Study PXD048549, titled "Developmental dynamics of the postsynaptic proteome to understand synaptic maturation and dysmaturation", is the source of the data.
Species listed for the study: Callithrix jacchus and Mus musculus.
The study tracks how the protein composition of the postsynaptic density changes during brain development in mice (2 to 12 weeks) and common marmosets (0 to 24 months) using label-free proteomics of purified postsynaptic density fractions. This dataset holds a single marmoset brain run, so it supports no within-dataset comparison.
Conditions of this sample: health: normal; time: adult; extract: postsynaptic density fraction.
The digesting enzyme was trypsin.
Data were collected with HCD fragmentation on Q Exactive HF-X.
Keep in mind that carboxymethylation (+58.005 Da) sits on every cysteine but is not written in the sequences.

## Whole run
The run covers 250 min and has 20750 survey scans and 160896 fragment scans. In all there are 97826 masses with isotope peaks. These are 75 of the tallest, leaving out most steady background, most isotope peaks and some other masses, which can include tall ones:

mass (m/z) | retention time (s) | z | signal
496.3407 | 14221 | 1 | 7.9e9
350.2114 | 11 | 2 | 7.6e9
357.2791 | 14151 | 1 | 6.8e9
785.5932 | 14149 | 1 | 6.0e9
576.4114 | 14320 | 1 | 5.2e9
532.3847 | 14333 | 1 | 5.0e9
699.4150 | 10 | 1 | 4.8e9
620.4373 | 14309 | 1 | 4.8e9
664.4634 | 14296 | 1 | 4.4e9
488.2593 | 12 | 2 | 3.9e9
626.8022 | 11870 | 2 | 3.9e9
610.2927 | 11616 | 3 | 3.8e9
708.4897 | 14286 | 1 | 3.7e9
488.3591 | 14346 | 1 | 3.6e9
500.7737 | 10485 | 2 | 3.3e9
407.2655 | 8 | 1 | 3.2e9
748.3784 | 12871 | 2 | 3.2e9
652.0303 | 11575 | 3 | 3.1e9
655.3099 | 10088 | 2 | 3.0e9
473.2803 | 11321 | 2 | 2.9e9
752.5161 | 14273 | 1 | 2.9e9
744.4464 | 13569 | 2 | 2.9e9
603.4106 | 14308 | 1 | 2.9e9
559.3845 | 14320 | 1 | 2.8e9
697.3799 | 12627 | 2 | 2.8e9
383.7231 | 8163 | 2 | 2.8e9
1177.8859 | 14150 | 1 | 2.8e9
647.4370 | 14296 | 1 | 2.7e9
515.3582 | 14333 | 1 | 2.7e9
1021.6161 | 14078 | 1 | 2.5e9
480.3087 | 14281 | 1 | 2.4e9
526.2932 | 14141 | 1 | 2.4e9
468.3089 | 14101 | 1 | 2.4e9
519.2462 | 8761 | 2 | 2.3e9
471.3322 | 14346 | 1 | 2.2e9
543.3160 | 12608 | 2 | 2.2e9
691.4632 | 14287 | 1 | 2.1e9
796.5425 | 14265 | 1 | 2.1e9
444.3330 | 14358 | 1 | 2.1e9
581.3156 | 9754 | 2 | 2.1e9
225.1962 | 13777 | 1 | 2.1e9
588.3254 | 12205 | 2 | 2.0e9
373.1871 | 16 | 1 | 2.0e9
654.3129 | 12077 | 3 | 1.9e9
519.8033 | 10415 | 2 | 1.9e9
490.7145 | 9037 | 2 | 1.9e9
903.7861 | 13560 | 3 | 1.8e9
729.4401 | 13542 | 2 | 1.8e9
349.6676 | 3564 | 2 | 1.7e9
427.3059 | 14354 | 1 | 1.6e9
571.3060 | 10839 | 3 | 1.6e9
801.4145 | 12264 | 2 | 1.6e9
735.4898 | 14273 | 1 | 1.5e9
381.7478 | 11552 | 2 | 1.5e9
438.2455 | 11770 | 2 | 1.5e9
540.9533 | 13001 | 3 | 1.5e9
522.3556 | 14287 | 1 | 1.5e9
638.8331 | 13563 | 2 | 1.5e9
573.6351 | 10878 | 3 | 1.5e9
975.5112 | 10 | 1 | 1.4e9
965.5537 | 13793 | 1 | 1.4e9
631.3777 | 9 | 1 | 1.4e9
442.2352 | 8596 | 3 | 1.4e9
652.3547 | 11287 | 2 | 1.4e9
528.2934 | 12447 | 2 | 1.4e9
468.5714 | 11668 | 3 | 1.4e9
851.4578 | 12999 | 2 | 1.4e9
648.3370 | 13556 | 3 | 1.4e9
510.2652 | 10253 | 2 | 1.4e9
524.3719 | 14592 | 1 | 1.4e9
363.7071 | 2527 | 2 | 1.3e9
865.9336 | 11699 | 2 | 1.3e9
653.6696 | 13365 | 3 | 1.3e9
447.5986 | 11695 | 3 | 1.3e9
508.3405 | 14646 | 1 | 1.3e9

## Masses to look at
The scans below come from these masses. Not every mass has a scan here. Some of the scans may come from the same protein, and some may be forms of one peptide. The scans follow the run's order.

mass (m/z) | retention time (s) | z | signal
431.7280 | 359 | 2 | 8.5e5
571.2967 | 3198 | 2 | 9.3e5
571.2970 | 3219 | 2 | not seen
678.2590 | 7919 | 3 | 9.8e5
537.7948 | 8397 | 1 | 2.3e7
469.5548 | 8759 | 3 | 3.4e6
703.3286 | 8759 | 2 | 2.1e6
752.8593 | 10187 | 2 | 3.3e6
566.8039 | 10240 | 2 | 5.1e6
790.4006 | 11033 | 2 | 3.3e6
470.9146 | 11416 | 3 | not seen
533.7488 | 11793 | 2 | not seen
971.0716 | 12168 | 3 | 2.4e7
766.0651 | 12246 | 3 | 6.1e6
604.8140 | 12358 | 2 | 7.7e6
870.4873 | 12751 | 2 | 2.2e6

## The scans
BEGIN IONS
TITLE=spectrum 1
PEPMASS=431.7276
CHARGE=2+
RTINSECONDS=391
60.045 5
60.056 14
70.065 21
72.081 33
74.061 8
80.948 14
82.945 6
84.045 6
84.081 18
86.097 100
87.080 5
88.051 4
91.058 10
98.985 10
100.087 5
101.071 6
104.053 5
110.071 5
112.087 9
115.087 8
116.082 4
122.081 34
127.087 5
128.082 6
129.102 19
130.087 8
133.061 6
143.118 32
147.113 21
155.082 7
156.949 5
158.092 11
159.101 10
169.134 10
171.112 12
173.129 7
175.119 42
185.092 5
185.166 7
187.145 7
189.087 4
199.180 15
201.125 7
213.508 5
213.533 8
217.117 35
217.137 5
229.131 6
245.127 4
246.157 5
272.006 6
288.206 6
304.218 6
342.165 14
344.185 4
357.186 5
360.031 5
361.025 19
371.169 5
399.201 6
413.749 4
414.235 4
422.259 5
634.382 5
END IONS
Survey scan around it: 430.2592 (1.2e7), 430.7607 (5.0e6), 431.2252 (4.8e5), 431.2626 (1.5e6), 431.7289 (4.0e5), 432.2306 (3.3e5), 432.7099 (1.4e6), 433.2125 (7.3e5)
First choice: unknown

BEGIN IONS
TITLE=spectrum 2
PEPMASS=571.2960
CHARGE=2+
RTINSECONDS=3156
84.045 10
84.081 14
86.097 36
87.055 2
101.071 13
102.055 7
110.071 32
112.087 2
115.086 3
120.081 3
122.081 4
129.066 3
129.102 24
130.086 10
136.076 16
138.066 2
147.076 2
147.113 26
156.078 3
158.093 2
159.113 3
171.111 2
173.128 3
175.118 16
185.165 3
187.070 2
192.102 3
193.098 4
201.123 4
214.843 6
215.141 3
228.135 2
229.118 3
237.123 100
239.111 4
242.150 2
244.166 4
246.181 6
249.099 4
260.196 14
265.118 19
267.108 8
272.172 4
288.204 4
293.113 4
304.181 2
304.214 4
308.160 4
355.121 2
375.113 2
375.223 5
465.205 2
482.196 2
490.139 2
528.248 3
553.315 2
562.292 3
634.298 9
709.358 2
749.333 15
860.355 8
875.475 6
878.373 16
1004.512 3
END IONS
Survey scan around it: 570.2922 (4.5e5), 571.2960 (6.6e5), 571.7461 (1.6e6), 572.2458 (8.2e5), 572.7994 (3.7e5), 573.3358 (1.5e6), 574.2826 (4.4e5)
First choice: HESQLDSVVK
Estimated probability: 99%
Protein: Receptor expression-enhancing protein (REEP5, A0A8I3WKY2)
Explained peaks: 86.097: imm L/I | 110.071: imm H | 147.113: y1 | 129.102: y1-H2O | 84.081: imm K-NH3 | 101.071: imm Q | 84.045: imm E-H2O | 130.086: y1-NH3 | 267.108: b2 | 102.055: imm E | 875.475: y8 | 246.181: y2 | 249.099: b2-H2O | 239.111: a2 | 1004.512: y9 | 562.292: precursor-H2O^2 | 482.196: b4

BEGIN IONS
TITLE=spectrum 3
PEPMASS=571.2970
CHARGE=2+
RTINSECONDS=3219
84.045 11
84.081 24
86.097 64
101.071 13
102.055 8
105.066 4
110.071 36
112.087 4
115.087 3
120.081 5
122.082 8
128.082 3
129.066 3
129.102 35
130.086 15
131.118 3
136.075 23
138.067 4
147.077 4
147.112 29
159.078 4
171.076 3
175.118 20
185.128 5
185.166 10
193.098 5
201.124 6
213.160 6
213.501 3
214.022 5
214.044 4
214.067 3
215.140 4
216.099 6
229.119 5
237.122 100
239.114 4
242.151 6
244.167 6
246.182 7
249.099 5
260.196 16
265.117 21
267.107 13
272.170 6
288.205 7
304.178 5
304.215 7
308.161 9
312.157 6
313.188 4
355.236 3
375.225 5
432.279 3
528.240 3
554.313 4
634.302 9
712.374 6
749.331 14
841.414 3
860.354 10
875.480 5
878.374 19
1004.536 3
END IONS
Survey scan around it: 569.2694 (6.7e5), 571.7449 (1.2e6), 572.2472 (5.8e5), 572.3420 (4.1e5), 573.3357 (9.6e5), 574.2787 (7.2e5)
Same precursor as scan 2. Recurring here: scan 2's b2, y1, y2 and y8.
First choice: HESQLDSVVK
Estimated probability: 99%
Protein: Receptor expression-enhancing protein (REEP5, A0A8I3WKY2)
Explained peaks: 86.097: imm L/I | 110.071: imm H | 129.102: y1-H2O | 147.112: y1 | 84.081: imm K-NH3 | 130.086: y1-NH3 | 267.107: b2 | 101.071: imm Q | 84.045: imm E-H2O | 102.055: imm E | 246.182: y2 | 875.480: y8 | 249.099: b2-H2O | 239.114: a2 | 432.279: y4 | 1004.536: y9

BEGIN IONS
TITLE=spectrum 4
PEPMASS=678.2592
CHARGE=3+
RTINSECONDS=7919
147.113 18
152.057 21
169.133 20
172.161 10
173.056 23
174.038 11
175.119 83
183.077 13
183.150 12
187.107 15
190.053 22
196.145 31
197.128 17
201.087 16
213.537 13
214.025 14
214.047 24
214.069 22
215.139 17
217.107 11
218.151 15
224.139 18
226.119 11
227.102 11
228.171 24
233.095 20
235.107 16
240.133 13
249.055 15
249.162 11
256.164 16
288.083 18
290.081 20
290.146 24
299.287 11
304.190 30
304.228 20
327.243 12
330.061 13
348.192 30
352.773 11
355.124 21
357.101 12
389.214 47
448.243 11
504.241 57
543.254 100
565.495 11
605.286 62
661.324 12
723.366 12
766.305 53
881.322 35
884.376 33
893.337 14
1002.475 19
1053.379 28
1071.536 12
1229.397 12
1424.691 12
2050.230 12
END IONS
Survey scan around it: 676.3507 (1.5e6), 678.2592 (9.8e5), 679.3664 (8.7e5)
First choice: VKVCQCDSN(deam)GDCTDVDR as its M+1 isotope
Estimated probability: 80%
Other possibilities: VKVCQ(deam)CDSNGDCTDVDR as its M+1 isotope - 10%
Protein: Cadherin-2 (CDH2, B0KW95)
Explained peaks (best match): 175.119: y1 | 605.286: y5 | 504.241: y4 | 766.305: y6 | 389.214: y3 | 1053.379: y9 | 228.171: b2 | 290.146: y2 | 288.083: int(N(deam)GD)

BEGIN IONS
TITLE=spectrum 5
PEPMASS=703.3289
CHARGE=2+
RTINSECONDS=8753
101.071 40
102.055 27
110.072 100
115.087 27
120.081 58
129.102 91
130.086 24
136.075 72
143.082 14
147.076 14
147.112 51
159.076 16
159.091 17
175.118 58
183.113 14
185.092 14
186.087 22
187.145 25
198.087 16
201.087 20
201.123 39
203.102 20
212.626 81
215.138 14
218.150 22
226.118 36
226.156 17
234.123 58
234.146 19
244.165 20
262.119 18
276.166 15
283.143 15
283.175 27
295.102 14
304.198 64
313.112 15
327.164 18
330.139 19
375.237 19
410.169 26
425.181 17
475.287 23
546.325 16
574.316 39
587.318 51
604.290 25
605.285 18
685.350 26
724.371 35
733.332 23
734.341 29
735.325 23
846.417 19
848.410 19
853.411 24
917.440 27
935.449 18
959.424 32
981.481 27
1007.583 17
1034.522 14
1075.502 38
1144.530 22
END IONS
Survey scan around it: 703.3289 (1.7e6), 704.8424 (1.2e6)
First choice: NFYQEHPDLSR
Estimated probability: 99%
Protein: Probable ATP-dependent RNA helicase DDX5 (DDX5, A0A8J8YJN0)
Explained peaks: 110.072: imm H | 136.075: imm Y | 175.118: y1 | 234.123: a2 | 120.081: imm F | 587.318: y5 | 101.071: imm Q | 724.371: y6 | 981.481: y8 | 102.055: imm E | 410.169: b6^2 | 853.411: y7 | 1144.530: y9 | 375.237: y3 | 262.119: b2 | 425.181: b3
Likely co-fragmented peptide: QGGSPMIEGVDDAK/2 at m/z 702.33, with 147.112: y1 | 186.087: b2 | 218.150: y2 | 330.139: b4 | 604.290: y6 | 733.332: y7 | 846.417: y8

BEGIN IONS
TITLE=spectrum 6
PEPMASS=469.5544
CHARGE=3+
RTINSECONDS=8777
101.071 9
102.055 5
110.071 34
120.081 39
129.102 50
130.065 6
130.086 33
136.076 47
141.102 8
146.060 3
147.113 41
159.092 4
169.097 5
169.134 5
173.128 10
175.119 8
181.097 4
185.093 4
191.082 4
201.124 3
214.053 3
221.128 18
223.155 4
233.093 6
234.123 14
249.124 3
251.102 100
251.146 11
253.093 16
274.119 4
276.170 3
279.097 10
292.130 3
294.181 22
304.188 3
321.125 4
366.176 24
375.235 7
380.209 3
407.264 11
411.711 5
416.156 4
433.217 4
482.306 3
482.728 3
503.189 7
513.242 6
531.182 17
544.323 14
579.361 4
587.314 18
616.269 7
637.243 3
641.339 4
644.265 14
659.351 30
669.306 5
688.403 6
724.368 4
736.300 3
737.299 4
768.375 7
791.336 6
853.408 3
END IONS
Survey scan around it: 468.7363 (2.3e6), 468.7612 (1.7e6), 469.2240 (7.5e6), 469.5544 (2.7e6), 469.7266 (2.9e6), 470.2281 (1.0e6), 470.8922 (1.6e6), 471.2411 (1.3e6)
First choice: NFYQEHPDLSR as its M+1 isotope
Estimated probability: 35%
Protein: Probable ATP-dependent RNA helicase DDX5 (DDX5, A0A8J8YJN0), if the peptide is right
Explained peaks: 136.076: imm Y | 120.081: imm F | 110.071: imm H | 587.314: y5 | 234.123: a2 | 101.071: imm Q | 175.119: y1 | 375.235: y3 | 616.269: b10^2 | 102.055: imm E | 724.368: y6 | 853.408: y7 | 482.728: y8-NH3^2

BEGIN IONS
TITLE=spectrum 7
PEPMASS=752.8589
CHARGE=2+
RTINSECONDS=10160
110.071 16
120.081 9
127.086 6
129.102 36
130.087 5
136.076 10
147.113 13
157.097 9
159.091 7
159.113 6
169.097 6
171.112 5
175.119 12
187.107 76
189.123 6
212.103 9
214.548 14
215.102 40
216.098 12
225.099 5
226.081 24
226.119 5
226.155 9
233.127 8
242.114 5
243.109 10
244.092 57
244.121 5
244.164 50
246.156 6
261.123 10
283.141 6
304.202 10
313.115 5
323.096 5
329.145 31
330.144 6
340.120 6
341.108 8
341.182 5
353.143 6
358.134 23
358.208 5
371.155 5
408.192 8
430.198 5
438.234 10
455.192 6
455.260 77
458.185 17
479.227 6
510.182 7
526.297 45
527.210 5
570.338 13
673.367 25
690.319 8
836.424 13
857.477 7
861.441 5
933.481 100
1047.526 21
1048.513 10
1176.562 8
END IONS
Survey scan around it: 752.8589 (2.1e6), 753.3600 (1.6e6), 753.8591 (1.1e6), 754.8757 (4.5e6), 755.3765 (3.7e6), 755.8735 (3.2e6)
First choice: DVNENPYFAPNPK
Estimated probability: 99%
Protein: Cadherin-2 (CDH2, B0KW95)
Explained peaks: 933.481: y8 | 455.260: y4 | 187.107: a2 | 244.092: int(NE) | 244.164: y2 | 526.297: y5 | 215.102: b2 | 129.102: y1-H2O | 329.145: b3 | 673.367: y6 | 226.081: int(NE-H2O) | 358.134: int(NEN) | 1047.526: y9 | 458.185: b4 | 147.113: y1 | 836.424: y7 | 216.098: int(NE-CO) | 261.123: int(PY) | 438.234: y4-NH3 | 136.076: imm Y | 212.103: int(NP) | 120.081: imm F | 226.155: y2-H2O | 408.192: int(PYF) | 233.127: int(PY-CO) | 690.319: int(PYFAPN) | 1176.562: y10 | 479.227: int(PYFA) | 169.097: int(AP) | 283.141: int(APN) | 341.182: y3-NH3 | 130.087: y1-NH3 | 358.208: y3

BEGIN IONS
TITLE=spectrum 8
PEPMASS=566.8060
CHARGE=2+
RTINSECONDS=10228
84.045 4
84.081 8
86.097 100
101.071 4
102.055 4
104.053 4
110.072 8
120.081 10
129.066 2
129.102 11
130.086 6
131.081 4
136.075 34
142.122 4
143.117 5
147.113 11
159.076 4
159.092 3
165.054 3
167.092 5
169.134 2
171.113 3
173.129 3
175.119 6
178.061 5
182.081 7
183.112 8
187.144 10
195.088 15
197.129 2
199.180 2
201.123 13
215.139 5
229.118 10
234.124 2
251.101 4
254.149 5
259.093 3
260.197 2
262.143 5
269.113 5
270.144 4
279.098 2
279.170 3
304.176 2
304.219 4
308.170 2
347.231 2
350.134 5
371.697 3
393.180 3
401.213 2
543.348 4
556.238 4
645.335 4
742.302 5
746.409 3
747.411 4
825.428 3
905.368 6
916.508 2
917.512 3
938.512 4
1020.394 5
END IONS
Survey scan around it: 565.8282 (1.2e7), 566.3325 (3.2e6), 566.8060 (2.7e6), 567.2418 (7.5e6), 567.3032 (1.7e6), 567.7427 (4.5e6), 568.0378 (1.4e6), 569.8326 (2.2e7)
First choice: GHLDYLSSLK
Estimated probability: 99%
Protein: Amino acid transporter heavy chain SLC3A2 (SLC3A2, U3CS33)
Explained peaks: 86.097: imm L/I | 136.075: imm Y | 195.088: b2 | 201.123: int(LS) | 147.113: y1 | 129.102: y1-H2O | 84.081: imm K-NH3 | 110.072: imm H | 183.112: int(LS-H2O) | 130.086: y1-NH3 | 167.092: a2 | 251.101: int(DY-CO) | 938.512: y8 | 825.428: y7 | 173.129: int(LS-CO) | 260.197: y2 | 279.098: int(DY) | 347.231: y3 | 308.170: b3
Likely co-fragmented peptide: IDYGEYMDK/2 at m/z 567.24, with 229.118: b2 | 393.180: y3 | 742.302: y6 | 905.368: y7 | 1020.394: y8

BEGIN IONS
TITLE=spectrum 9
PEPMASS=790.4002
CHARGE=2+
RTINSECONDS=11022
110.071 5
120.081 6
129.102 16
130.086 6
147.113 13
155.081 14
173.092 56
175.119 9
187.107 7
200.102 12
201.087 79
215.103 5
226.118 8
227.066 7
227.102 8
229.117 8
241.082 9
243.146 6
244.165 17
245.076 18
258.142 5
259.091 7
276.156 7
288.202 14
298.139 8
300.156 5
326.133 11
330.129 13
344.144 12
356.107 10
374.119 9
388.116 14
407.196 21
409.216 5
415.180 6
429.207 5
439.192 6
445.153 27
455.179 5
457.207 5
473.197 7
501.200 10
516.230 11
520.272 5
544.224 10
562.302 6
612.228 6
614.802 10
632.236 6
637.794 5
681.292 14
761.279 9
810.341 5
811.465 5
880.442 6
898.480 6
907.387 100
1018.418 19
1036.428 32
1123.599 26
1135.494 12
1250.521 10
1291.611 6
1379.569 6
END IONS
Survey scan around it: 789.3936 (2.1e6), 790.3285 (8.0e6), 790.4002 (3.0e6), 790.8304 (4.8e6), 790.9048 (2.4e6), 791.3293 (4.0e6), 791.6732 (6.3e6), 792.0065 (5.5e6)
First choice: AAGAGEPQSPDELLPK
Estimated probability: 90%
Protein: Mitochondrial import receptor subunit TOM22 homolog (TOMM22, F6TSD3)
Explained peaks: 1123.599: y10 | 244.165: y2 | 129.102: y1-H2O | 147.113: y1 | 200.102: b3 | 439.192: b6-H2O | 562.302: y10^2 | 898.480: y8 | 130.086: y1-NH3 | 457.207: b6 | 429.207: a6

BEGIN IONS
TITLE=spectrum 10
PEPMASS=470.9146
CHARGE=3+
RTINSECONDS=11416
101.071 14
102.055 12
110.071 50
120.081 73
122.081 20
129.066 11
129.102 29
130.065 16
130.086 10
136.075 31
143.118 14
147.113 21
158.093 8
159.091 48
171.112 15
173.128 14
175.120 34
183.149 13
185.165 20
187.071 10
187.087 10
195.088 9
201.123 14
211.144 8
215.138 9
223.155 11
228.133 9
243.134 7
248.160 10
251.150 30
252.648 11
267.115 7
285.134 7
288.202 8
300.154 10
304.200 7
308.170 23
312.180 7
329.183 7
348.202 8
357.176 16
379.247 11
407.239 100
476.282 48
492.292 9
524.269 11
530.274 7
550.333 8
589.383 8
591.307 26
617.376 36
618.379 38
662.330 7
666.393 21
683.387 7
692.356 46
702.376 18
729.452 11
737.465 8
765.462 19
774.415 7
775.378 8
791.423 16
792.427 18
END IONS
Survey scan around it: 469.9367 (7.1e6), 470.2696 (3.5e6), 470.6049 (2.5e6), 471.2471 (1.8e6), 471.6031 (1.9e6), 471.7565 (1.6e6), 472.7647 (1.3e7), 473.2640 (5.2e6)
First choice: GHLIAWANNMGVK
Estimated probability: 90%
Protein: Vacuolar protein sorting-associated protein 41 homolog (VPS41, F7IFY3)
Explained peaks: 110.071: imm H | 159.091: imm W | 129.102: y1-H2O | 308.170: b3 | 147.113: y1 | 130.086: y1-NH3 | 492.292: b5 | 195.088: b2 | 662.330: y6

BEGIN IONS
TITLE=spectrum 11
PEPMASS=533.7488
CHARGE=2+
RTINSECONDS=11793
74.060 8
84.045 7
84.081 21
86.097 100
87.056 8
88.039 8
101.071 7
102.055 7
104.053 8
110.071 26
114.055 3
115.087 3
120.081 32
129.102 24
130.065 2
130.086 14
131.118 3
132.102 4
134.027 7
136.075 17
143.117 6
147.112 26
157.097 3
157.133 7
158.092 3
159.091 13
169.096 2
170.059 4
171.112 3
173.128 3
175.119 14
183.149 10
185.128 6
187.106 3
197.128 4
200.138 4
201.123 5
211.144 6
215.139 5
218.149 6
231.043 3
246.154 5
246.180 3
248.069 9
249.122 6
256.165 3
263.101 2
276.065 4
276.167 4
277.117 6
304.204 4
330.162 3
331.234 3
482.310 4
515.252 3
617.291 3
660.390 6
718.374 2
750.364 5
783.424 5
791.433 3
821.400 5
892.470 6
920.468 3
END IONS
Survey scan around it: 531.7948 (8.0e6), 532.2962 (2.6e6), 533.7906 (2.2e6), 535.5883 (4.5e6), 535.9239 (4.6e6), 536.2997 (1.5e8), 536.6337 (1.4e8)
First choice: NCMTDLLAK
Estimated probability: 99%
Protein: Receptor expression-enhancing protein (REEP5, A0A8I3WKY2)
Explained peaks: 86.097: imm L/I | 147.112: y1 | 129.102: y1-H2O | 84.081: imm K-NH3 | 130.086: y1-NH3 | 248.069: a2 | 104.053: imm M | 87.056: a1 | 74.060: imm T | 88.039: imm D | 660.390: y6 | 218.149: y2 | 201.123: y2-NH3 | 276.065: b2 | 200.138: y2-H2O | 791.433: y7 | 331.234: y3

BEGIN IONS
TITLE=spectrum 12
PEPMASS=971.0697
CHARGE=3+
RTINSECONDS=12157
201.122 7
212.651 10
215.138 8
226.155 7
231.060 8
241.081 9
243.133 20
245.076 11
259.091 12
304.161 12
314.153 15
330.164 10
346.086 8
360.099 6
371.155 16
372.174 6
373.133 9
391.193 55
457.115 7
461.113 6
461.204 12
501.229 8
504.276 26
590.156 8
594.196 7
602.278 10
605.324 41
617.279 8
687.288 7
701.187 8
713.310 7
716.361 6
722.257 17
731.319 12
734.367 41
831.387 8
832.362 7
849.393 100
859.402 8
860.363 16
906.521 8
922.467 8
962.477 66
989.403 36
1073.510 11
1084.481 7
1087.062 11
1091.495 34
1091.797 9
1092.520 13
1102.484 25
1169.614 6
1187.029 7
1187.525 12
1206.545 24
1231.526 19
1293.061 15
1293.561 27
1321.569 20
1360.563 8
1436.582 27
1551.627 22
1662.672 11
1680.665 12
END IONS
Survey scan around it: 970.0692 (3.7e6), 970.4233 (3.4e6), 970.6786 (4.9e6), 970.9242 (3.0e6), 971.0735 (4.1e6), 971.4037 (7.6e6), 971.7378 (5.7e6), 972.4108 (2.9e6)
First choice: GDAEKTEEELEEDDDDELDETLSER
Estimated probability: 99%
Protein: Mitochondrial import receptor subunit TOM22 homolog (TOMM22, F6TSD3)
Explained peaks: 849.393: y7 | 962.477: y8 | 391.193: y3 | 605.324: y5 | 734.367: y6 | 989.403: b9 | 504.276: y4 | 1102.484: b10 | 1206.545: y10 | 1551.627: y13 | 243.133: int(EL) | 1321.569: y11 | 1231.526: b11 | 860.363: b8 | 259.091: int(EE) | 1680.665: y14 | 304.161: y2 | 731.319: b7 | 1073.510: y9-H2O | 245.076: int(ED) | 330.164: int(LSE) | 602.278: b6 | 241.081: int(EE-H2O) | 373.133: b4 | 215.138: int(TL) | 1360.563: b12 | 831.387: y7-H2O | 501.229: b5 | 231.060: int(DD) | 346.086: int(DDD) | 1084.481: b10-H2O | 832.362: y7-NH3 | 713.310: b7-H2O | 201.122: int(LS) | 716.361: y6-H2O | 461.113: int(DDDD) | 372.174: int(EEL)

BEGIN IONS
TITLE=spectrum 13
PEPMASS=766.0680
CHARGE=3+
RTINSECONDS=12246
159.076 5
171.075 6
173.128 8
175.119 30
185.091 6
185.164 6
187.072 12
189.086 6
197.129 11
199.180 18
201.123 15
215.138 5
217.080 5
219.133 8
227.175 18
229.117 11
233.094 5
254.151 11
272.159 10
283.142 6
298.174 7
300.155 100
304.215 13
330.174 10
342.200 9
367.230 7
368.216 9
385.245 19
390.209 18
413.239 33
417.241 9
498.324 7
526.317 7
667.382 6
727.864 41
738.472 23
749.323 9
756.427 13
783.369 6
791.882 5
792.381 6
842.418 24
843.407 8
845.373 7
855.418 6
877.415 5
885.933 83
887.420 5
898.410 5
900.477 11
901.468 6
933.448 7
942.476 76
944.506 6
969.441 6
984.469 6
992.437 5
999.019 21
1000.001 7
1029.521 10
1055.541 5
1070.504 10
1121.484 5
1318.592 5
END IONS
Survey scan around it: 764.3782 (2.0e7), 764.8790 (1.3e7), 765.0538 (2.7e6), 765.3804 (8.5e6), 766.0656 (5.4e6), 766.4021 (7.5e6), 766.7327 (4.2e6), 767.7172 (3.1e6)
First choice: ADLLLSTQPGRDEGSPLELER
Estimated probability: 99%
Protein: Amino acid transporter heavy chain SLC3A2 (SLC3A2, U3CS33)
Explained peaks: 300.155: b3 | 885.933: y16^2 | 942.476: y17^2 | 727.864: y13^2 | 413.239: b4 | 175.119: y1 | 842.418: y15^2 | 999.019: y18^2 | 385.245: a4 | 227.175: int(LL) | 199.180: int(LL-CO) | 201.123: int(LS) | 756.427: y6 | 187.072: b2 | 900.477: y8 | 229.117: int(DL) | 272.159: a3 | 1029.521: y9 | 417.241: y3 | 342.200: int(DLL) | 173.128: int(LS-CO) | 498.324: a5 | 526.317: b5 | 298.174: int(SPL) | 171.075: int(ST-H2O) | 189.086: int(ST) | 185.091: int(SP) | 283.142: int(QPG) | 877.415: y16-NH3^2 | 159.076: a2

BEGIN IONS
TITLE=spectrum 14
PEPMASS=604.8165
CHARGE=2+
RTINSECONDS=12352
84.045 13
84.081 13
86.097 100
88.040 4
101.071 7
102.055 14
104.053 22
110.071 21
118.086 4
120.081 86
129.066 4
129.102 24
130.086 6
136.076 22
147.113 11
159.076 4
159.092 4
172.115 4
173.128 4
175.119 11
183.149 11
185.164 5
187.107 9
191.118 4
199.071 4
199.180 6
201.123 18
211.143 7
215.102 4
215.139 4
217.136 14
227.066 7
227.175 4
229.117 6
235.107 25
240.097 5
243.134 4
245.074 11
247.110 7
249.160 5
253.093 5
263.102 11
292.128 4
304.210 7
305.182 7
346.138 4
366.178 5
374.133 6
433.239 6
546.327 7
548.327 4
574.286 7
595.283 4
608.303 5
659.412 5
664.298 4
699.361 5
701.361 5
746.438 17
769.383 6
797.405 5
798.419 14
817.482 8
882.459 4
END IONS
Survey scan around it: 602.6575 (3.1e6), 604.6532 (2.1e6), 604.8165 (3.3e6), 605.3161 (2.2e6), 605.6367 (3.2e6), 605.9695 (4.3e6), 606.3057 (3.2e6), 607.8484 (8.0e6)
First choice: EDFASLLQSAK
Estimated probability: 90%
Protein: Amino acid transporter heavy chain SLC3A2 (SLC3A2, U3CS33)
Explained peaks: 86.097: imm L/I | 120.081: imm F | 235.107: int(DF-CO) | 129.102: y1-H2O | 201.123: y2-NH3 | 746.438: y7 | 102.055: a1 | 84.081: imm K-NH3 | 84.045: imm E-H2O | 263.102: int(DF) | 147.113: y1 | 245.074: b2 | 817.482: y8 | 305.182: y3 | 101.071: imm Q | 227.066: b2-H2O | 546.327: y5 | 433.239: y4 | 130.086: y1-NH3 | 199.180: int(LL-CO) | 374.133: b3-H2O | 659.412: y6 | 88.040: imm D | 227.175: int(LL) | 159.076: int(AS)

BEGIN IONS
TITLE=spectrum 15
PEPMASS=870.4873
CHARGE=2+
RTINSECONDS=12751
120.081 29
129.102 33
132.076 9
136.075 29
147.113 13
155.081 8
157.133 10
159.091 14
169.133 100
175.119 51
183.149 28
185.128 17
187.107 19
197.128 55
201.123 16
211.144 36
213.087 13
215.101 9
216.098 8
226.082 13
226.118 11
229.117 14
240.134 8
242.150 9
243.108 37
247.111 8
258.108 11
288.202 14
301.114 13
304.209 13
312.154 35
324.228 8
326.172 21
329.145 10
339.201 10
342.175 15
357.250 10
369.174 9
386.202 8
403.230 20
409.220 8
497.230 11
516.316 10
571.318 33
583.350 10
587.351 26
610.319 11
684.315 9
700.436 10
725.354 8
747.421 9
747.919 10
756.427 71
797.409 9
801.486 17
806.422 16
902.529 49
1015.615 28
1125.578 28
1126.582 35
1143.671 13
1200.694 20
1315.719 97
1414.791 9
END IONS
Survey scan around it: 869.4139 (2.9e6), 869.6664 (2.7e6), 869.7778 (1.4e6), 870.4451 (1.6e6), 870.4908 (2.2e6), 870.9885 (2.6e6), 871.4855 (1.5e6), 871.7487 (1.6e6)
First choice: IDPVN(deam)GQITTIAILDR
Estimated probability: 90%
Protein: Cadherin-2 (CDH2, B0KW95)
Explained peaks: 1315.719: y12 | 756.427: y14^2 | 175.119: y1 | 902.529: y8 | 312.154: int(DPV) | 1015.615: y9 | 587.351: y5 | 326.172: b3 | 1200.694: y11 | 403.230: y3 | 801.486: y7 | 201.123: a2 | 229.117: b2 | 301.114: int(N(deam)GQ) | 1143.671: y10 | 610.319: int(PVN(deam)GQI) | 516.316: y4 | 747.919: y14-NH3^2 | 700.436: y6 | 747.421: y14-H2O^2 | 1414.791: y13 | 369.174: int(PVN(deam)G) | 725.354: b7 | 386.202: y3-NH3

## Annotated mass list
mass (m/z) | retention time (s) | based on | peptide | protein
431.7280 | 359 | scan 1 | no label | -
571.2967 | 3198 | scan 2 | HESQLDSVVK | REEP5
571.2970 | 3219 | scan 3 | HESQLDSVVK | REEP5
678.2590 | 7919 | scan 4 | VKVCQCDSN(deam)GDCTDVDR as its M+1 isotope (uncertain) | CDH2
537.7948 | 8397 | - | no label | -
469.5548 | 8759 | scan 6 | NFYQEHPDLSR as its M+1 isotope (only a guess) | DDX5, if the peptide is right
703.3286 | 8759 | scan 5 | NFYQEHPDLSR | DDX5
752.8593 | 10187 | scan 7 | DVNENPYFAPNPK | CDH2
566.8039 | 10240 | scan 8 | GHLDYLSSLK | SLC3A2
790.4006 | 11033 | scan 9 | AAGAGEPQSPDELLPK | TOMM22
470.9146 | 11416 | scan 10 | GHLIAWANNMGVK | VPS41
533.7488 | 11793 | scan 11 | NCMTDLLAK | REEP5
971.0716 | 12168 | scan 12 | GDAEKTEEELEEDDDDELDETLSER | TOMM22
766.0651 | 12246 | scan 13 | ADLLLSTQPGRDEGSPLELER | SLC3A2
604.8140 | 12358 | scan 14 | EDFASLLQSAK | SLC3A2
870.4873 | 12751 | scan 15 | IDPVN(deam)GQITTIAILDR | CDH2

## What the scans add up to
- Scans 2, 3 and 11: 2 peptides of Receptor expression-enhancing protein (REEP5, A0A8I3WKY2). These scans cover residues 17-25 and 148-157 of its 244 residues.
- Scans 4, 7 and 15: 3 peptides of Cadherin-2 (CDH2, B0KW95). These scans cover residues 490-502, 546-561 and 698-714 of its 906 residues.
- Scans 8, 13 and 14: 3 peptides of Amino acid transporter heavy chain SLC3A2 (SLC3A2, U3CS33). These scans cover residues 246-255, 288-298 and 593-613 of its 630 residues.
- Scans 9 and 12: 2 peptides of Mitochondrial import receptor subunit TOM22 homolog (TOMM22, F6TSD3). These scans cover residues 7-47 of its 142 residues.